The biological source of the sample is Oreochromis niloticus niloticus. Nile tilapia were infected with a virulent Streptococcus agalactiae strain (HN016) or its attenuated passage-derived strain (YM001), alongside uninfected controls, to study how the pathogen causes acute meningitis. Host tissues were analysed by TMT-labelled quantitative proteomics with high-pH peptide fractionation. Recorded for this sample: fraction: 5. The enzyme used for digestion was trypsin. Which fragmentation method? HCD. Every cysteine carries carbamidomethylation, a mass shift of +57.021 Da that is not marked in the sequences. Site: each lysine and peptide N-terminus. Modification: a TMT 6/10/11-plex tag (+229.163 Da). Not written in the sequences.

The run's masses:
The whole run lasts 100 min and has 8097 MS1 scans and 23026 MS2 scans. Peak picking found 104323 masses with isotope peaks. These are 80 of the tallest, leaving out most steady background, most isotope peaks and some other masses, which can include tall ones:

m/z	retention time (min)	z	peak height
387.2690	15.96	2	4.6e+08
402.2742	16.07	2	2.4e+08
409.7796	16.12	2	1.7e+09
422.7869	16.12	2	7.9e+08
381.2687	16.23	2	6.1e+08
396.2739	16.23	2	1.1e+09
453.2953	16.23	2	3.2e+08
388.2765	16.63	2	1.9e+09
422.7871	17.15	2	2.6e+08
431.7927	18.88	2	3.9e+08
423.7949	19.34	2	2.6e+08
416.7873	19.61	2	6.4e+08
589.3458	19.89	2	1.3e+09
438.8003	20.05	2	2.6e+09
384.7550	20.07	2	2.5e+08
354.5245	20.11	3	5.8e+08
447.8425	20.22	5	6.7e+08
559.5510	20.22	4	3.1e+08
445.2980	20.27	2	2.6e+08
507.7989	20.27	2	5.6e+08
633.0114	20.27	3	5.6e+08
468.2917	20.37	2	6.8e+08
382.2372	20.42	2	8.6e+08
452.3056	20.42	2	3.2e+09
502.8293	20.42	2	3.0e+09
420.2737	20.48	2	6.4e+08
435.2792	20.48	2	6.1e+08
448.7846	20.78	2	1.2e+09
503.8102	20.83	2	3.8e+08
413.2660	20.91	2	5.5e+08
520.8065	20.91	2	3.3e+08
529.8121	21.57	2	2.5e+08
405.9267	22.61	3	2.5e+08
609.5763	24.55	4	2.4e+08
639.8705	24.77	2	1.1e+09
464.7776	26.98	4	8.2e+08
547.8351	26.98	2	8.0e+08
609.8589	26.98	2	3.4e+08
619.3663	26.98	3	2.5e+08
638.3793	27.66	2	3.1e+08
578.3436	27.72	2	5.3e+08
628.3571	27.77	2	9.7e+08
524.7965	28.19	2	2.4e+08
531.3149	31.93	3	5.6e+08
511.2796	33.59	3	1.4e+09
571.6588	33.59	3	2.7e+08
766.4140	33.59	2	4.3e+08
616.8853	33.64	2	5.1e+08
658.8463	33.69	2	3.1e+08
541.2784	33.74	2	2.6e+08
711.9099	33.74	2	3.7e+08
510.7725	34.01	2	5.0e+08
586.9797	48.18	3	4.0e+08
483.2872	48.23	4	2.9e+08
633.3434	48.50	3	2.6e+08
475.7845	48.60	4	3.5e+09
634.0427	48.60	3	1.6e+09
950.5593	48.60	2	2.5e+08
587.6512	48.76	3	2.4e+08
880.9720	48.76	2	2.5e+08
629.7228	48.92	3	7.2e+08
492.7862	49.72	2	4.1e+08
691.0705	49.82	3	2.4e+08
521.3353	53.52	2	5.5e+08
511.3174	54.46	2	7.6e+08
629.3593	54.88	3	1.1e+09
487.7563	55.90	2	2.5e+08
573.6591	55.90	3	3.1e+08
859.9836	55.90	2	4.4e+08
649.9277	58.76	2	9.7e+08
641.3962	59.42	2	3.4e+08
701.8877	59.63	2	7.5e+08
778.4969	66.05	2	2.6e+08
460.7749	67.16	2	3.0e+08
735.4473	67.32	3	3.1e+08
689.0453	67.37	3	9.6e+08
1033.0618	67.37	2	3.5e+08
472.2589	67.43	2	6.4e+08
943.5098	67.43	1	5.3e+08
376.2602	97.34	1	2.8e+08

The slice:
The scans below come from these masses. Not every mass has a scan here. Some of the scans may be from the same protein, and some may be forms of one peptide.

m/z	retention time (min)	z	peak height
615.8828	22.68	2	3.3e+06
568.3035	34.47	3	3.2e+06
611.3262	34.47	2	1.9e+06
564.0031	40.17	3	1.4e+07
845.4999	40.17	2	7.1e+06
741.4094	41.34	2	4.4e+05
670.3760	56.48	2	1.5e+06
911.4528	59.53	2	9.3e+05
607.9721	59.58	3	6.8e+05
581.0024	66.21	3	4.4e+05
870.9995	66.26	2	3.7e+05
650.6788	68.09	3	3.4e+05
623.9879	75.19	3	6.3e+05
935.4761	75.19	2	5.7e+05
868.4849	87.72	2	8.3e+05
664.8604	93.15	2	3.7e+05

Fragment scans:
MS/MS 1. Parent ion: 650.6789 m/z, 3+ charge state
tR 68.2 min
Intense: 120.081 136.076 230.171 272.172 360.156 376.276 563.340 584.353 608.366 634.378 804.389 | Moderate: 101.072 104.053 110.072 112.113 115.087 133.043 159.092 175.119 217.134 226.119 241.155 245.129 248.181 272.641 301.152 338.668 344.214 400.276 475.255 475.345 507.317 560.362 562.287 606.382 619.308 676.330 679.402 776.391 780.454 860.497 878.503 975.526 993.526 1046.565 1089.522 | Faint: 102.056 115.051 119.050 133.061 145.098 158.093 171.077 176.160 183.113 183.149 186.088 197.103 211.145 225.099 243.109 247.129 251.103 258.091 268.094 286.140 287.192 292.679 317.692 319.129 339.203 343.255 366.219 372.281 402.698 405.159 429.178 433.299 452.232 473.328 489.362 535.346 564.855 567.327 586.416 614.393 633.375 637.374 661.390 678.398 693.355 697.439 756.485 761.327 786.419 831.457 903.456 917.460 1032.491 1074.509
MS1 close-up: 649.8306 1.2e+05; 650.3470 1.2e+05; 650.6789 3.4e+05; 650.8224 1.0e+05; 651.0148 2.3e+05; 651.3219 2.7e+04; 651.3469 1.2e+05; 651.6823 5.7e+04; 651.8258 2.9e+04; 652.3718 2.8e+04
Assigned peaks: 175.119 (y1+ +R) | 584.353 (y5+) | 292.679 (y5++) | 697.439 (y6+ +I) | 860.497 (y7+ +Y) | 975.526 (y8+ +D) | 1046.565 (y9+ +A) | 344.214 (b1+ +N) | 475.255 (b2+ +M) | 562.287 (b3+ +S) | 619.308 (b4+ +G) | 676.330 (b5+ +G) | 804.389 (b6+ +Q) | 903.456 (b7+ +V) | 1089.522 (b9+ +AD) | 158.093 (y1-NH3+) | 567.327 (y5-NH3+) | 776.391 (a6+) | 243.109 (GGQ internal) | 286.140 (VAD internal) | 339.203 (IPQ internal) | 101.072 (immonium Q) | 104.053 (immonium M) | 136.076 (immonium Y) | 230.171 (tag ion)
Rank 1: NMSGGQVADYIPQLAR via the M+1 peak (very high)
From: glutaminase (GLS, A0A669C657)

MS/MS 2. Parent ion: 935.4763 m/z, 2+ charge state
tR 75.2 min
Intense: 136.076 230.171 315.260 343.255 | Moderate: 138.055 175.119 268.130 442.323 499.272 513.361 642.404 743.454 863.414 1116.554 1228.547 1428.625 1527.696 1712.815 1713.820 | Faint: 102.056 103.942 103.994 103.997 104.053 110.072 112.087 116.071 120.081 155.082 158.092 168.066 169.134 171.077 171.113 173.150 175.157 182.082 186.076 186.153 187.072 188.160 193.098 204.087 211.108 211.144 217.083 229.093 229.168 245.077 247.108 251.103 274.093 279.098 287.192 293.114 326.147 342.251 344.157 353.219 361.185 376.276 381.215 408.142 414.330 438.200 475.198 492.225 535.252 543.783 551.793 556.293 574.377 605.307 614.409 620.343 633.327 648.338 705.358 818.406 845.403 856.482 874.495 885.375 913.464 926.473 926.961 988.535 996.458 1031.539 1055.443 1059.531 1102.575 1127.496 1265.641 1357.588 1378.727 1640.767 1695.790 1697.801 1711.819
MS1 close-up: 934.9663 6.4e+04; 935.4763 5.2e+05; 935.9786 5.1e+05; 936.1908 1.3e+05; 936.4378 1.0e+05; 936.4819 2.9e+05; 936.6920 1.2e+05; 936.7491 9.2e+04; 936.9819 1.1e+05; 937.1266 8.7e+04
Assigned peaks: 175.119 (y1+ +R) | 361.185 (y3+ +GE) | 492.225 (y4+ +M) | 605.307 (y5+ +L) | 996.458 (y8+ +NNY) | 1127.496 (y9+ +M) | 1228.547 (y10+ +T) | 1357.588 (y11+ +E) | 1428.625 (y12+ +A) | 1527.696 (y13+ +V) | 343.255 (b1+ +I) | 442.323 (b2+ +V) | 513.361 (b3+ +A) | 642.404 (b4+ +E) | 743.454 (b5+ +T) | 874.495 (b6+ +M) | 988.535 (b7+ +N) | 1102.575 (b8+ +N) | 1265.641 (b9+ +Y) | 1378.727 (b10+ +L) | 158.092 (y1-NH3+) | 344.157 (y3-NH3+) | 475.198 (y4-NH3+) | 856.482 (b6-H2O+) | 315.260 (a1+) | 414.330 (a2+) | 614.409 (a4+) | 926.473 (precursor-H2O++) | 926.961 (precursor-NH3++) | 171.113 (VA internal) | 187.072 (GE internal) | 229.093 (NN internal) | 102.056 (immonium E) | 104.053 (immonium M) | 112.087 (immonium R-NH3) | 136.076 (immonium Y) | 230.171 (tag ion)
Rank 1: IVAETMNNYLMGER (very high)
From: Nucleolar protein interacting with the FHA domain of MKI67 (nifk, A0A669AXD6)

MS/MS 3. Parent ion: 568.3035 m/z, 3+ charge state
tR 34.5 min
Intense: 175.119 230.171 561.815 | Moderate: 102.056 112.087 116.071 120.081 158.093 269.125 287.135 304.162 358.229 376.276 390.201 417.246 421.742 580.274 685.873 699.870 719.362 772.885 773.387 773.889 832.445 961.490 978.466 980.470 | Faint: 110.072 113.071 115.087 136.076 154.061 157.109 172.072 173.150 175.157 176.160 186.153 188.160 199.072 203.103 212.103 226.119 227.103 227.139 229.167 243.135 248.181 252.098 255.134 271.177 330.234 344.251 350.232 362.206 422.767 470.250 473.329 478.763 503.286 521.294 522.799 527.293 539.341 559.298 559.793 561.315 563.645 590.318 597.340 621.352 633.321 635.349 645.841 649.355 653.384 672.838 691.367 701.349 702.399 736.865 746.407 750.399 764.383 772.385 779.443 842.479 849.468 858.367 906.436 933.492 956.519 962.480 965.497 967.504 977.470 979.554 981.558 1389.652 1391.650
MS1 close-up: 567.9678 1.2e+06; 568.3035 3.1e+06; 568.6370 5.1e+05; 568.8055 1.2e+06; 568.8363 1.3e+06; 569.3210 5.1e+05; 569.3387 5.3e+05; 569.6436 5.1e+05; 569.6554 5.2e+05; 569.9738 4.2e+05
Assigned peaks: 175.119 (y1+ +R) | 304.162 (y2+ +E) | 580.274 (y4+ +FE) | 858.367 (y6+ +YD) | 672.838 (y8++ +KE) | 358.229 (b1+ +Q) | 422.767 (b3++ +KE) | 561.815 (b5++ +YD) | 635.349 (b6++ +F) | 699.870 (b7++ +E) | 157.109 (y1-H2O+) | 158.093 (y1-NH3+) | 287.135 (y2-NH3+) | 330.234 (a1+) | 102.056 (immonium E) | 112.087 (immonium R-NH3) | 120.081 (immonium F) | 136.076 (immonium Y) | 230.171 (tag ion)
Rank 1: QKEYDFEER via the M+1 peak (very high)
From: Zinc finger, matrin-type 2 (ZMAT2, I3KN32)

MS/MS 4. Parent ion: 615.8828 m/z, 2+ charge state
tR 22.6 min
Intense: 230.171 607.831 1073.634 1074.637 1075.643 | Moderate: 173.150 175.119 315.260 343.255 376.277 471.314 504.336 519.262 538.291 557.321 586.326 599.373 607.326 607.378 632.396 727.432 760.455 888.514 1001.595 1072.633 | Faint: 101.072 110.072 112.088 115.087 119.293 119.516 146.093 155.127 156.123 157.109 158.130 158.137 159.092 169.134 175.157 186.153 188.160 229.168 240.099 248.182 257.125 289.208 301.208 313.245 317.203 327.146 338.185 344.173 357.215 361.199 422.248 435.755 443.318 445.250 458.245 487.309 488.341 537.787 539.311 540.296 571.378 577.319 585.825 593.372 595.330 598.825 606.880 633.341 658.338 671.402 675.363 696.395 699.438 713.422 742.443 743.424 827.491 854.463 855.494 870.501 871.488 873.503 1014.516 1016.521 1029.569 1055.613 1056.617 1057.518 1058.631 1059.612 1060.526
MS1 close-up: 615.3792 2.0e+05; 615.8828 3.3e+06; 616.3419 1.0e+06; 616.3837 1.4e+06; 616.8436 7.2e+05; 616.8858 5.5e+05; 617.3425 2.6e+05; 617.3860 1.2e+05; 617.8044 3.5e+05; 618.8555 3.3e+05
Assigned peaks: -
Rank 1: unknown

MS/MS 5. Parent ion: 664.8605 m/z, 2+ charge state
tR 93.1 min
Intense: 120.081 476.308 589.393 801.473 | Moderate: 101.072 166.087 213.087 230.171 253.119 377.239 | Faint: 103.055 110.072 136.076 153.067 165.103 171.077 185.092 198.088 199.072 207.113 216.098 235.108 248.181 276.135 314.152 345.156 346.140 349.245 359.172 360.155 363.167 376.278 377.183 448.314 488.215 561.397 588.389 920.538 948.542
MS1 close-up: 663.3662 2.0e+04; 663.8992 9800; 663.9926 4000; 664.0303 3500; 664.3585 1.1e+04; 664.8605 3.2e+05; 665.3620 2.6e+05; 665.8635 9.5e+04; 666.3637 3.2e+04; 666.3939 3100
Assigned peaks: 166.087 (y1+ +F) | 253.119 (y2+ +S) | 377.239 (b1+ +F) | 476.308 (b2+ +V) | 589.393 (b3+ +I) | 801.473 (b5+ +PD) | 948.542 (b6+ +F) | 235.108 (y2-H2O+) | 363.167 (y3-H2O+) | 349.245 (a1+) | 448.314 (a2+) | 561.397 (a3+) | 185.092 (PD-CO internal) | 198.088 (QS-H2O internal) | 213.087 (PD internal) | 216.098 (QS internal) | 276.135 (FQ internal) | 360.155 (PDF internal) | 488.215 (PDFQ internal) | 101.072 (immonium Q) | 120.081 (immonium F) | 230.171 (tag ion)
Rank 1: FVIPDFQSF (very high)
From: glutaminase (GLS, A0A669C657)

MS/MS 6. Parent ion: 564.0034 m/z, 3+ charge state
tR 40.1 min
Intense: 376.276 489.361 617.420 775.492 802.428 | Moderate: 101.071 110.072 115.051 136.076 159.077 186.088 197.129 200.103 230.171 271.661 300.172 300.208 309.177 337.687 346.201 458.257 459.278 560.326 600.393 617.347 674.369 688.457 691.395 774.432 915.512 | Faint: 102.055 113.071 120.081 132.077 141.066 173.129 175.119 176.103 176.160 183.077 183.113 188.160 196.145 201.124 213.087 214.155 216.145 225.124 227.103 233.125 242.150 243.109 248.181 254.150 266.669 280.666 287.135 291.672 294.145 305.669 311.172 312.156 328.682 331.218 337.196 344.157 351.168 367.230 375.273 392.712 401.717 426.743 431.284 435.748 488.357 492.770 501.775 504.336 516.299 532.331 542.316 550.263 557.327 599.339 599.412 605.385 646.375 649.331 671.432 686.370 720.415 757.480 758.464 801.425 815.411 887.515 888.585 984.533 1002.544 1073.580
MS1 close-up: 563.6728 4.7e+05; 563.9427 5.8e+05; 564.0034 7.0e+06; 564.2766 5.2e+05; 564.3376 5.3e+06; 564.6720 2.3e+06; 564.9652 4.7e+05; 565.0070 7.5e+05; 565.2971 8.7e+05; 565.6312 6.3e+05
Assigned peaks: 376.276 (y1+ +K) | 489.361 (y2+ +L) | 617.420 (y3+ +Q) | 688.457 (y4+ +A) | 775.492 (y5+ +S) | 331.218 (b1+ +T) | 459.278 (b2+ +Q) | 560.326 (b3+ +T) | 617.347 (b4+ +G) | 674.369 (b5+ +G) | 802.428 (b6+ +Q) | 915.512 (b7+ +I) | 1002.544 (b8+ +S) | 1073.580 (b9+ +A) | 599.412 (y3-H2O+) | 600.393 (y3-NH3+) | 671.432 (y4-NH3+) | 757.480 (y5-H2O+) | 758.464 (y5-NH3+) | 557.327 (y9-NH3++) | 542.316 (b3-H2O+) | 599.339 (b4-H2O+) | 984.533 (b8-H2O+) | 431.284 (a2+) | 532.331 (a3+) | 646.375 (a5+) | 774.432 (a6+) | 887.515 (a7+) | 115.051 (GG internal) | 141.066 (TG-H2O internal) | 159.077 (TG internal) | 173.129 (IS-CO internal) | 183.113 (IS-H2O internal) | 186.088 (GQ internal) | 200.103 (AQ internal) | 201.124 (IS internal) | 214.155 (QI-CO internal) | 242.150 (QI internal) | 243.109 (GGQ internal) | 287.135 (QTG internal) | 344.157 (QTGG internal) | 101.071 (immonium Q) | 230.171 (tag ion)
Rank 1: TQTGGQISAQLK (very high)
From: pancreatic elastase (tgm5l, I3JIE9)

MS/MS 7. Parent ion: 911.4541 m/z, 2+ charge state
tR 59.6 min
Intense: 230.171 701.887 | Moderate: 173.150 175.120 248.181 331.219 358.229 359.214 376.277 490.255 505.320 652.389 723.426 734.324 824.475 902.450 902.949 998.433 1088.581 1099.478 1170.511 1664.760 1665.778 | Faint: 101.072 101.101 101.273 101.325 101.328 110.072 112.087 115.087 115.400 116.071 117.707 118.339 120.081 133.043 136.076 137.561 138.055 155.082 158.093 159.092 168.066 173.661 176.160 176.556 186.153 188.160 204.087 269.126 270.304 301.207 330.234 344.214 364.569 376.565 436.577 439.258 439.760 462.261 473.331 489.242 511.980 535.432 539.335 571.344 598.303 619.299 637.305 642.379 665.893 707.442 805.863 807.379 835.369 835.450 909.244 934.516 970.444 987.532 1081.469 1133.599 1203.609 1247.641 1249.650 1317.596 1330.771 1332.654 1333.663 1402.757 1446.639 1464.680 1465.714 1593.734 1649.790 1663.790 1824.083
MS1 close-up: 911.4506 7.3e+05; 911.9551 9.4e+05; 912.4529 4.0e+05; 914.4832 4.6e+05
Assigned peaks: 376.277 (y1+ +K) | 505.320 (y2+ +E) | 652.389 (y3+ +F) | 723.426 (y4+ +A) | 824.475 (y5+ +T) | 987.532 (y6+ +Y) | 1088.581 (y7+ +T) | 1203.609 (y8+ +D) | 1332.654 (y9+ +E) | 359.214 (b1+ +E) | 490.255 (b2+ +M) | 619.299 (b3+ +E) | 734.324 (b4+ +D) | 835.369 (b5+ +T) | 998.433 (b6+ +Y) | 1099.478 (b7+ +T) | 1170.511 (b8+ +A) | 1317.596 (b9+ +F) | 1446.639 (b10+ +E) | 1081.469 (b7-H2O+) | 331.219 (a1+) | 462.261 (a2+) | 807.379 (a5+) | 970.444 (a6+) | 902.450 (precursor-H2O++) | 902.949 (precursor-NH3++) | 120.081 (immonium F) | 136.076 (immonium Y) | 230.171 (tag ion)
Rank 1: EMEDTYTAFEK (very high)
From: Dynamin N-terminal domain-containing protein (LOC102082057, A0A669FAL3)

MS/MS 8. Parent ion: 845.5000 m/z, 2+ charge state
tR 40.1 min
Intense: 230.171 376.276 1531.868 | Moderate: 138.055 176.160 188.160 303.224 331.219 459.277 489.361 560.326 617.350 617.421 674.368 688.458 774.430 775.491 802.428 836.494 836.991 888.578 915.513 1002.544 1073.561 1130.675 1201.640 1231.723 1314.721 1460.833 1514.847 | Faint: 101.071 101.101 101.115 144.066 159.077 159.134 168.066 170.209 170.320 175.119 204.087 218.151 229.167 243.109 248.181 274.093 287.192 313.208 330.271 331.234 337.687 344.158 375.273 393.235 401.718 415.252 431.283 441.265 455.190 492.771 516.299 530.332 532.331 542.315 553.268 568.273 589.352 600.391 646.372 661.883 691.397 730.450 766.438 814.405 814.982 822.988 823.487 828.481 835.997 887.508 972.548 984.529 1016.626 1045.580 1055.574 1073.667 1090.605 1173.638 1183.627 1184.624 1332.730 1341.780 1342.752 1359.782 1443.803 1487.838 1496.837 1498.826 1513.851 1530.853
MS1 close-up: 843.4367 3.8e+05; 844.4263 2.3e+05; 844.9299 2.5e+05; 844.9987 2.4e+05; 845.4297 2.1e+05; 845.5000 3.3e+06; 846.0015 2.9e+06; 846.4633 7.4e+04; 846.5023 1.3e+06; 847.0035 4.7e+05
The same neutral mass as scan 6, in a different charge state and at about the same time. Recurring here: scan 6's b6+, b7+, b8+, y1+, y2+, y3+, y4+ and y5+.
Assigned peaks: 376.276 (y1+ +K) | 489.361 (y2+ +L) | 617.421 (y3+ +Q) | 688.458 (y4+ +A) | 775.491 (y5+ +S) | 888.578 (y6+ +I) | 1016.626 (y7+ +Q) | 1130.675 (y9+ +GG) | 1231.723 (y10+ +T) | 1359.782 (y11+ +Q) | 331.219 (b1+ +T) | 459.277 (b2+ +Q) | 560.326 (b3+ +T) | 617.350 (b4+ +G) | 674.368 (b5+ +G) | 802.428 (b6+ +Q) | 915.513 (b7+ +I) | 1002.544 (b8+ +S) | 1201.640 (b10+ +AQ) | 1314.721 (b11+ +L) | 600.391 (y3-NH3+) | 1341.780 (y11-H2O+) | 1342.752 (y11-NH3+) | 441.265 (b2-H2O+) | 542.315 (b3-H2O+) | 984.529 (b8-H2O+) | 1055.574 (b9-H2O+) | 1183.627 (b10-H2O+) | 1184.624 (b10-NH3+) | 303.224 (a1+) | 431.283 (a2+) | 532.331 (a3+) | 589.352 (a4+) | 646.372 (a5+) | 774.430 (a6+) | 1173.638 (a10+) | 836.494 (precursor-H2O++) | 836.991 (precursor-NH3++) | 159.077 (TG internal) | 243.109 (GGQ internal) | 344.158 (QTGG internal) | 101.071 (immonium Q) | 230.171 (tag ion)
Rank 1: TQTGGQISAQLK (very high)
From: pancreatic elastase (tgm5l, I3JIE9)

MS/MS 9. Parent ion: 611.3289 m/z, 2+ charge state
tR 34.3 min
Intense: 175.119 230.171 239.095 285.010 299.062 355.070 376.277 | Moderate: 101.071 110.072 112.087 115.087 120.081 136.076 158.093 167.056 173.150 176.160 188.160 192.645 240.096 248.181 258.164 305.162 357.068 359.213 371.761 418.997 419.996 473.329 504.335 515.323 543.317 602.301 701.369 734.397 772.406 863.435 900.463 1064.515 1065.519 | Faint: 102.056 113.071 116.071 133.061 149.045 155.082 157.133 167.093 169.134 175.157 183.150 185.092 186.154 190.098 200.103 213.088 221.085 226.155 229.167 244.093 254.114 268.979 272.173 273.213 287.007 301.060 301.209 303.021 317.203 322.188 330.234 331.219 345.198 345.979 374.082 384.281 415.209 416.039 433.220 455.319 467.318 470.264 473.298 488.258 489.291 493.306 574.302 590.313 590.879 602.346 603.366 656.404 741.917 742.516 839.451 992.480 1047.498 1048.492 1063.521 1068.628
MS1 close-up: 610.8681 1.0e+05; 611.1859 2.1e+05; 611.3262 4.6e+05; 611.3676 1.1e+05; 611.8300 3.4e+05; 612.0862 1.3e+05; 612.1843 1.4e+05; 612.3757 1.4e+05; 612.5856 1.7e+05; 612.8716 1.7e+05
Assigned peaks: 175.119 (y1+ +R) | 322.188 (y2+ +F) | 734.397 (y6+) | 863.435 (y7+ +E) | 359.213 (b1+ +E) | 488.258 (b2+ +E) | 602.301 (b3+ +N) | 701.369 (b4+ +V) | 772.406 (b5+ +A) | 900.463 (b6+ +Q) | 158.093 (y1-NH3+) | 305.162 (y2-NH3+) | 433.220 (y3-NH3+) | 331.219 (a1+) | 574.302 (a3+) | 101.071 (immonium Q) | 102.056 (immonium E) | 112.087 (immonium R-NH3) | 120.081 (immonium F) | 230.171 (tag ion)
Rank 1: EENVAQFR (very high)
From: Ig-like domain-containing protein (A0A669AXC2)

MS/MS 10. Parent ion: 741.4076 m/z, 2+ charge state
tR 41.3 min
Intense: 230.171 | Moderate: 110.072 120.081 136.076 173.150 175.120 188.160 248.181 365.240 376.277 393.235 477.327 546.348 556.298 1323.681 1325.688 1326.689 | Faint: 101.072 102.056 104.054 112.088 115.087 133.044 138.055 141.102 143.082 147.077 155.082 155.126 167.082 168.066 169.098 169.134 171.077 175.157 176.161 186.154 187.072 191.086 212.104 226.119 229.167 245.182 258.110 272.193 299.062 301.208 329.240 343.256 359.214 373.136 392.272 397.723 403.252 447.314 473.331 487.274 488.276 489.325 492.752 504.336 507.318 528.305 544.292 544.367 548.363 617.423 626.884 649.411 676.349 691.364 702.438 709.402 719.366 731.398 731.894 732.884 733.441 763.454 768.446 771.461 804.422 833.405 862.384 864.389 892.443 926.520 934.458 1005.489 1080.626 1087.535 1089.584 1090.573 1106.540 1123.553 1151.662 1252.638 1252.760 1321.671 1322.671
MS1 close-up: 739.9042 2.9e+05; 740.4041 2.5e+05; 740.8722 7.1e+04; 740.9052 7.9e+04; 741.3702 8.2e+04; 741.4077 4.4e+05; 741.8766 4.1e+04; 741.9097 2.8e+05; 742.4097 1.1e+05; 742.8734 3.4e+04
Assigned peaks: 376.277 (y1+ +K) | 477.327 (y2+ +T) | 548.363 (y3+ +A) | 649.411 (y4+ +T) | 763.454 (y5+ +N) | 926.520 (y6+ +Y) | 1089.584 (y7+ +Y) | 393.235 (b1+ +Y) | 556.298 (b2+ +Y) | 719.366 (b3+ +Y) | 833.405 (b4+ +N) | 934.458 (b5+ +T) | 1005.489 (b6+ +A) | 1106.540 (b7+ +T) | 365.240 (a1+) | 528.305 (a2+) | 691.364 (a3+) | 136.076 (immonium Y) | 230.171 (tag ion)
Rank 1: YYYNTATK (very high)
From: Tissue factor pathway inhibitor (TFPI2, A0A669DBL5)

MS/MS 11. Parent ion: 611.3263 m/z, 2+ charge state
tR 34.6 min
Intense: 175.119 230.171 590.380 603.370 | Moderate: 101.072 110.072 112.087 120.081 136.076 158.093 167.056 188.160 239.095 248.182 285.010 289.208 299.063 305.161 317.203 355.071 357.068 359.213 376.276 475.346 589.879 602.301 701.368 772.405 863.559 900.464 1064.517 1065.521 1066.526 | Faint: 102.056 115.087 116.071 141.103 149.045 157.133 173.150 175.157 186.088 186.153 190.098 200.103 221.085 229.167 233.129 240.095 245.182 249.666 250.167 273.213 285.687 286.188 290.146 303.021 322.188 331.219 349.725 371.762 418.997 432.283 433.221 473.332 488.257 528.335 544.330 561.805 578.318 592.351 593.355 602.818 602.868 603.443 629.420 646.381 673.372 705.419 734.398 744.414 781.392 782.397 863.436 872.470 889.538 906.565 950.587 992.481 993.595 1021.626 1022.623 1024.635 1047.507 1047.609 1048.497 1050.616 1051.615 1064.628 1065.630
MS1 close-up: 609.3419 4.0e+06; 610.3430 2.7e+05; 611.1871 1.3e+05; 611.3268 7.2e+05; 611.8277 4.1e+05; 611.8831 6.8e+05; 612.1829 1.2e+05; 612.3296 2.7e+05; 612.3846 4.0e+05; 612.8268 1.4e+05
The same precursor as scan 9 and at about the same time. The peaks in common include scan 9's b3+, b4+, b5+, b6+, y1+, y2+, y6+ and y7+.
Assigned peaks: 175.119 (y1+ +R) | 322.188 (y2+ +F) | 734.398 (y6+) | 863.436 (y7+ +E) | 359.213 (b1+ +E) | 488.257 (b2+ +E) | 602.301 (b3+ +N) | 701.368 (b4+ +V) | 772.405 (b5+ +A) | 900.464 (b6+ +Q) | 158.093 (y1-NH3+) | 305.161 (y2-NH3+) | 433.221 (y3-NH3+) | 331.219 (a1+) | 673.372 (a4+) | 744.414 (a5+) | 872.470 (a6+) | 602.818 (precursor-NH3++) | 101.072 (immonium Q) | 102.056 (immonium E) | 112.087 (immonium R-NH3) | 120.081 (immonium F) | 230.171 (tag ion)
Rank 1: EENVAQFR (very high)
From: Ig-like domain-containing protein (A0A669AXC2)

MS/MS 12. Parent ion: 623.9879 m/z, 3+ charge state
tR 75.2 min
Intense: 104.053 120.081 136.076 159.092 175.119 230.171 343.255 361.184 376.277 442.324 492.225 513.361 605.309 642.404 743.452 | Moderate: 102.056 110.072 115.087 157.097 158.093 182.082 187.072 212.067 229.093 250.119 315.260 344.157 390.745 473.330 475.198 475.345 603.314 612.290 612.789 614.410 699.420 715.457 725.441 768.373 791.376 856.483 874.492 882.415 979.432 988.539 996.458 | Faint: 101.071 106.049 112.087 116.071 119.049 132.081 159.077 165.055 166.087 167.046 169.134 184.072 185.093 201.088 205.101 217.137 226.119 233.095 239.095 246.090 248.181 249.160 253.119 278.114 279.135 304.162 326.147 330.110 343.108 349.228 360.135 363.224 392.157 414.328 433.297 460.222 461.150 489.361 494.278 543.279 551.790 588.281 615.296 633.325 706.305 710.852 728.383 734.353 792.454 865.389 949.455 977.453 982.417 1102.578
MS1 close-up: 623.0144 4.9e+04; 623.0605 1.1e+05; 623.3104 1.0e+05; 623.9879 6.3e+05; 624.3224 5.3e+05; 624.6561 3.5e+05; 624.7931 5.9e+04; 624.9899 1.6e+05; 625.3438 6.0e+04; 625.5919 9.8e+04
Same neutral mass as scan 2, at another charge and at about the same time. Shared peaks include scan 2's b6+, b7+, b8+, y1+, y3+, y4+, y5+ and y8+.
Assigned peaks: 175.119 (y1+ +R) | 304.162 (y2+ +E) | 361.184 (y3+ +G) | 492.225 (y4+ +M) | 605.309 (y5+ +L) | 768.373 (y6+ +Y) | 882.415 (y7+ +N) | 996.458 (y8+ +N) | 343.255 (b1+ +I) | 442.324 (b2+ +V) | 513.361 (b3+ +A) | 642.404 (b4+ +E) | 743.452 (b5+ +T) | 874.492 (b6+ +M) | 988.539 (b7+ +N) | 1102.578 (b8+ +N) | 158.093 (y1-NH3+) | 344.157 (y3-NH3+) | 475.198 (y4-NH3+) | 588.281 (y5-NH3+) | 865.389 (y7-NH3+) | 979.432 (y8-NH3+) | 706.305 (y12-NH3++) | 725.441 (b5-H2O+) | 856.483 (b6-H2O+) | 315.260 (a1+) | 414.328 (a2+) | 614.410 (a4+) | 715.457 (a5+) | 159.077 (GE-CO internal) | 187.072 (GE internal) | 201.088 (AE internal) | 205.101 (TM-CO internal) | 229.093 (NN internal) | 233.095 (TM internal) | 246.090 (MN internal) | 250.119 (NY-CO internal) | 278.114 (NY internal) | 360.135 (MNN internal) | 392.157 (NNY internal) | 102.056 (immonium E) | 104.053 (immonium M) | 112.087 (immonium R-NH3) | 136.076 (immonium Y) | 230.171 (tag ion)
Rank 1: IVAETMNNYLMGER (very high)
From: Nucleolar protein interacting with the FHA domain of MKI67 (nifk, A0A669AXD6)

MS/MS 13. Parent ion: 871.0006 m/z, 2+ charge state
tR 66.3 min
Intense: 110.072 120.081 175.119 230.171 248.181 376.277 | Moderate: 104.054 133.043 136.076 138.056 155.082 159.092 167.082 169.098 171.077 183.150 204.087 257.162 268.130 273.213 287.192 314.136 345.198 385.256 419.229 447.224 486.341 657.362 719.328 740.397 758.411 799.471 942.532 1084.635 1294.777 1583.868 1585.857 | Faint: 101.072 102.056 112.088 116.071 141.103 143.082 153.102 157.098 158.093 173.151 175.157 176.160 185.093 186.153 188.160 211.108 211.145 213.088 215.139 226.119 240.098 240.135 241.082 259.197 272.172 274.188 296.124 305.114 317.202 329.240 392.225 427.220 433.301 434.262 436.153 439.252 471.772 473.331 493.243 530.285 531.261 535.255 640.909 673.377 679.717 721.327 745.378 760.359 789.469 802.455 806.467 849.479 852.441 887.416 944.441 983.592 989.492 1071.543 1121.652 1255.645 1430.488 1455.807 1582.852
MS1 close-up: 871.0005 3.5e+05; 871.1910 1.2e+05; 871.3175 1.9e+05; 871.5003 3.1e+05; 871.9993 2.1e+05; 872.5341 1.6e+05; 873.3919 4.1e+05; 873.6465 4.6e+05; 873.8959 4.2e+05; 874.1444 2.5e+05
Assigned peaks: 175.119 (y1+ +R) | 274.188 (y2+ +V) | 486.341 (y4+ +IV) | 799.471 (y7+ +PSE) | 983.592 (y9+ +LA) | 1084.635 (y10+ +T) | 1294.777 (y12+ +PL) | 287.192 (b1+ +G) | 447.224 (b2+ +C) | 657.362 (b4+ +PL) | 758.411 (b5+ +T) | 942.532 (b7+ +LA) | 158.093 (y1-NH3+) | 257.162 (y2-NH3+) | 740.397 (b5-H2O+) | 259.197 (a1+) | 419.229 (a2+) | 296.124 (PSE-H2O internal) | 314.136 (PSE internal) | 427.220 (PSEI internal) | 102.056 (immonium E) | 112.088 (immonium R-NH3) | 133.043 (immonium C(cam)) | 230.171 (tag ion)
Rank 1: GCPLTLAPSEIVVR (very high)
From: Ig-like domain-containing protein (A0A669AXC2)

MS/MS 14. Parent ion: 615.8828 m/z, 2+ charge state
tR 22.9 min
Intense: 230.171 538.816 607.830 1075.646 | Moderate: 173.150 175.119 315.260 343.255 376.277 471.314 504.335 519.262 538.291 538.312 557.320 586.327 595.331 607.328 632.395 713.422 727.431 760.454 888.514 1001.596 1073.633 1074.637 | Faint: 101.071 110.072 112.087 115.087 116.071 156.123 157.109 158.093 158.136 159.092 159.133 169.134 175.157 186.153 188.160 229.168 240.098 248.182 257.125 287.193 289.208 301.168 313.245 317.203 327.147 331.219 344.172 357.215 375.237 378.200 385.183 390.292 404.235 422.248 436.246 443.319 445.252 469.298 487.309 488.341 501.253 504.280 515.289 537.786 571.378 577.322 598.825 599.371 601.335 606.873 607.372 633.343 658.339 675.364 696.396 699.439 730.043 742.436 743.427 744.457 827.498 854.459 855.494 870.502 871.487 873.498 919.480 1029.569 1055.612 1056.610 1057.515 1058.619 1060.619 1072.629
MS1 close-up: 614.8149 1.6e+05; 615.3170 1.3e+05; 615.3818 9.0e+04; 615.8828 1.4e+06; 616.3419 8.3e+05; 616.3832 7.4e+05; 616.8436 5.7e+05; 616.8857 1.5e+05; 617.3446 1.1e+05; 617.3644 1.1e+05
Assigned peaks: -
Rank 1: no confident match

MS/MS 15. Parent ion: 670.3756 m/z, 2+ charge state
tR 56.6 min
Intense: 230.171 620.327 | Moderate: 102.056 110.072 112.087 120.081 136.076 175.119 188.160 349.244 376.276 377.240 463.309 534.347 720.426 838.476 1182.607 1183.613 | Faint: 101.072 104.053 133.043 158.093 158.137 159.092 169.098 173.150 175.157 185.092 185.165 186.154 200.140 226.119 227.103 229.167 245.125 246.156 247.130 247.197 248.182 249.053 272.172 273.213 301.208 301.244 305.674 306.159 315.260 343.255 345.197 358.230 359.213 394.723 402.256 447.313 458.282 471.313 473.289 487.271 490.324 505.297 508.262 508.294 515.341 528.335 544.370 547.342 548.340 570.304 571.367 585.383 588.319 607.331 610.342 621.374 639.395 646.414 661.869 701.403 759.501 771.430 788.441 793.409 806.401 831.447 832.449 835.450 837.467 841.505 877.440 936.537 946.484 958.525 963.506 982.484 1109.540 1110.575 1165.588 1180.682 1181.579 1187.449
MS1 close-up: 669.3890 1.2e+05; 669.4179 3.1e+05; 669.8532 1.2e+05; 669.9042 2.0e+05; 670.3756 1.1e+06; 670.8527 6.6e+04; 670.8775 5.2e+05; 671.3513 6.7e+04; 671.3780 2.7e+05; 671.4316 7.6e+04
Assigned peaks: 376.276 (y1+ +K) | 463.309 (y2+ +S) | 534.347 (y3+ +A) | 720.426 (y4+ +W) | 835.450 (y5+ +D) | 963.506 (y6+ +Q) | 377.240 (b1+ +F) | 505.297 (b2+ +Q) | 620.327 (b3+ +D) | 806.401 (b4+ +W) | 877.440 (b5+ +A) | 946.484 (y6-NH3+) | 349.244 (a1+) | 661.869 (precursor-NH3++) | 101.072 (immonium Q) | 120.081 (immonium F) | 159.092 (immonium W) | 230.171 (tag ion)
Rank 1: FQDWASK (very high)
From: Ig-like domain-containing protein (A0A669AXC2)

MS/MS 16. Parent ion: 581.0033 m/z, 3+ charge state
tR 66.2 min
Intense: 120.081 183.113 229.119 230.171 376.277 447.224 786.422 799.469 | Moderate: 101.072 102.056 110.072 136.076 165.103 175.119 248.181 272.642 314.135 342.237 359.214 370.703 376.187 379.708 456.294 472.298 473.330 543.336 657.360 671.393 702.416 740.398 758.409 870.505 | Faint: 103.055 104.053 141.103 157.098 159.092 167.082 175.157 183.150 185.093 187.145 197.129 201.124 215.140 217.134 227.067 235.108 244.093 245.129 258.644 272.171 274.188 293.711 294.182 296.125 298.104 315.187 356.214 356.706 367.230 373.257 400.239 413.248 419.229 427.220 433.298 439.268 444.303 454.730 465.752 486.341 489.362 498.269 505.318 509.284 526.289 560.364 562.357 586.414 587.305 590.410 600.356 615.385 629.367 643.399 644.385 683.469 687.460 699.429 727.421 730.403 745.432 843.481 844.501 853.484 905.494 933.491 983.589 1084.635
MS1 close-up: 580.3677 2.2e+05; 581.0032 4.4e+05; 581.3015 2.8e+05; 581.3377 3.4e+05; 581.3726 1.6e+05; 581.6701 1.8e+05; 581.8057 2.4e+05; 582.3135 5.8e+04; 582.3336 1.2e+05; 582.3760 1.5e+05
The same neutral mass as scan 13, at another charge and at about the same time. Shared peaks include scan 13's b4+, b5+, y1+, y2+, y4+, y7+, y9+ and y10+.
Assigned peaks: 175.119 (y1+ +R) | 274.188 (y2+ +V) | 373.257 (y3+ +V) | 486.341 (y4+ +I) | 615.385 (y5+ +E) | 702.416 (y6+ +S) | 799.469 (y7+ +P) | 400.239 (y7++) | 870.505 (y8+ +A) | 983.589 (y9+ +L) | 1084.635 (y10+ +T) | 447.224 (b2+ +GC) | 657.360 (b4+ +PL) | 758.409 (b5+ +T) | 740.398 (b5-H2O+) | 853.484 (b6-H2O+) | 419.229 (a2+) | 629.367 (a4+) | 296.125 (PSE-H2O internal) | 314.135 (PSE internal) | 427.220 (PSEI internal) | 526.289 (PSEIV internal) | 102.056 (immonium E) | 230.171 (tag ion)
Rank 1: GCPLTLAPSEIVVR (very high)
From: Ig-like domain-containing protein (A0A669AXC2)

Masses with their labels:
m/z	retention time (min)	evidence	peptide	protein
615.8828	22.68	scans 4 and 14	unknown	-
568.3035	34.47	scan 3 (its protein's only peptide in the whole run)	QKEYDFEER via the M+1 peak	ZMAT2 (rests on one peptide)
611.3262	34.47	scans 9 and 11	EENVAQFR	Ig-like domain-containing protein (A0A669AXC2)
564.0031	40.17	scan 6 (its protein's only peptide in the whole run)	TQTGGQISAQLK	tgm5l (rests on one peptide)
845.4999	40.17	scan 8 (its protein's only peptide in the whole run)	TQTGGQISAQLK	tgm5l (rests on one peptide)
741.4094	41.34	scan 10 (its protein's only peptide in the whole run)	YYYNTATK	TFPI2 (rests on one peptide)
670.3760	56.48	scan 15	FQDWASK	Ig-like domain-containing protein (A0A669AXC2)
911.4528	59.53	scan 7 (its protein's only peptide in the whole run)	EMEDTYTAFEK	Dynamin N-terminal domain-containing protein (A0A669FAL3) (rests on one peptide)
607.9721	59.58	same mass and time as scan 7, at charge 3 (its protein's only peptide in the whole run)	EMEDTYTAFEK	Dynamin N-terminal domain-containing protein (A0A669FAL3) (rests on one peptide)
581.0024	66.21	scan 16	GCPLTLAPSEIVVR	Ig-like domain-containing protein (A0A669AXC2)
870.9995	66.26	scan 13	GCPLTLAPSEIVVR	Ig-like domain-containing protein (A0A669AXC2)
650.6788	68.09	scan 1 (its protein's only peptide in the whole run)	NMSGGQVADYIPQLAR via the M+1 peak	GLS (rests on one peptide)
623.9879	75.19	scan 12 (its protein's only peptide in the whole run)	IVAETMNNYLMGER	nifk (rests on one peptide)
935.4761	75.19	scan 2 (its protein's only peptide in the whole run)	IVAETMNNYLMGER	nifk (rests on one peptide)
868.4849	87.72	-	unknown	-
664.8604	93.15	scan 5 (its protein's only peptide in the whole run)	FVIPDFQSF	GLS (rests on one peptide)

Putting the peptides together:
- Scans 1 and 5: 2 peptides of glutaminase (GLS, A0A669C657). These scans cover residues 174-182 and 195-210 of its 620 residues.
- Scans 9, 11, 13, 15 and 16: 3 peptides of Ig-like domain-containing protein (A0A669AXC2). These scans cover residues 182-189, 878-891 and 934-940 of its 1080 residues.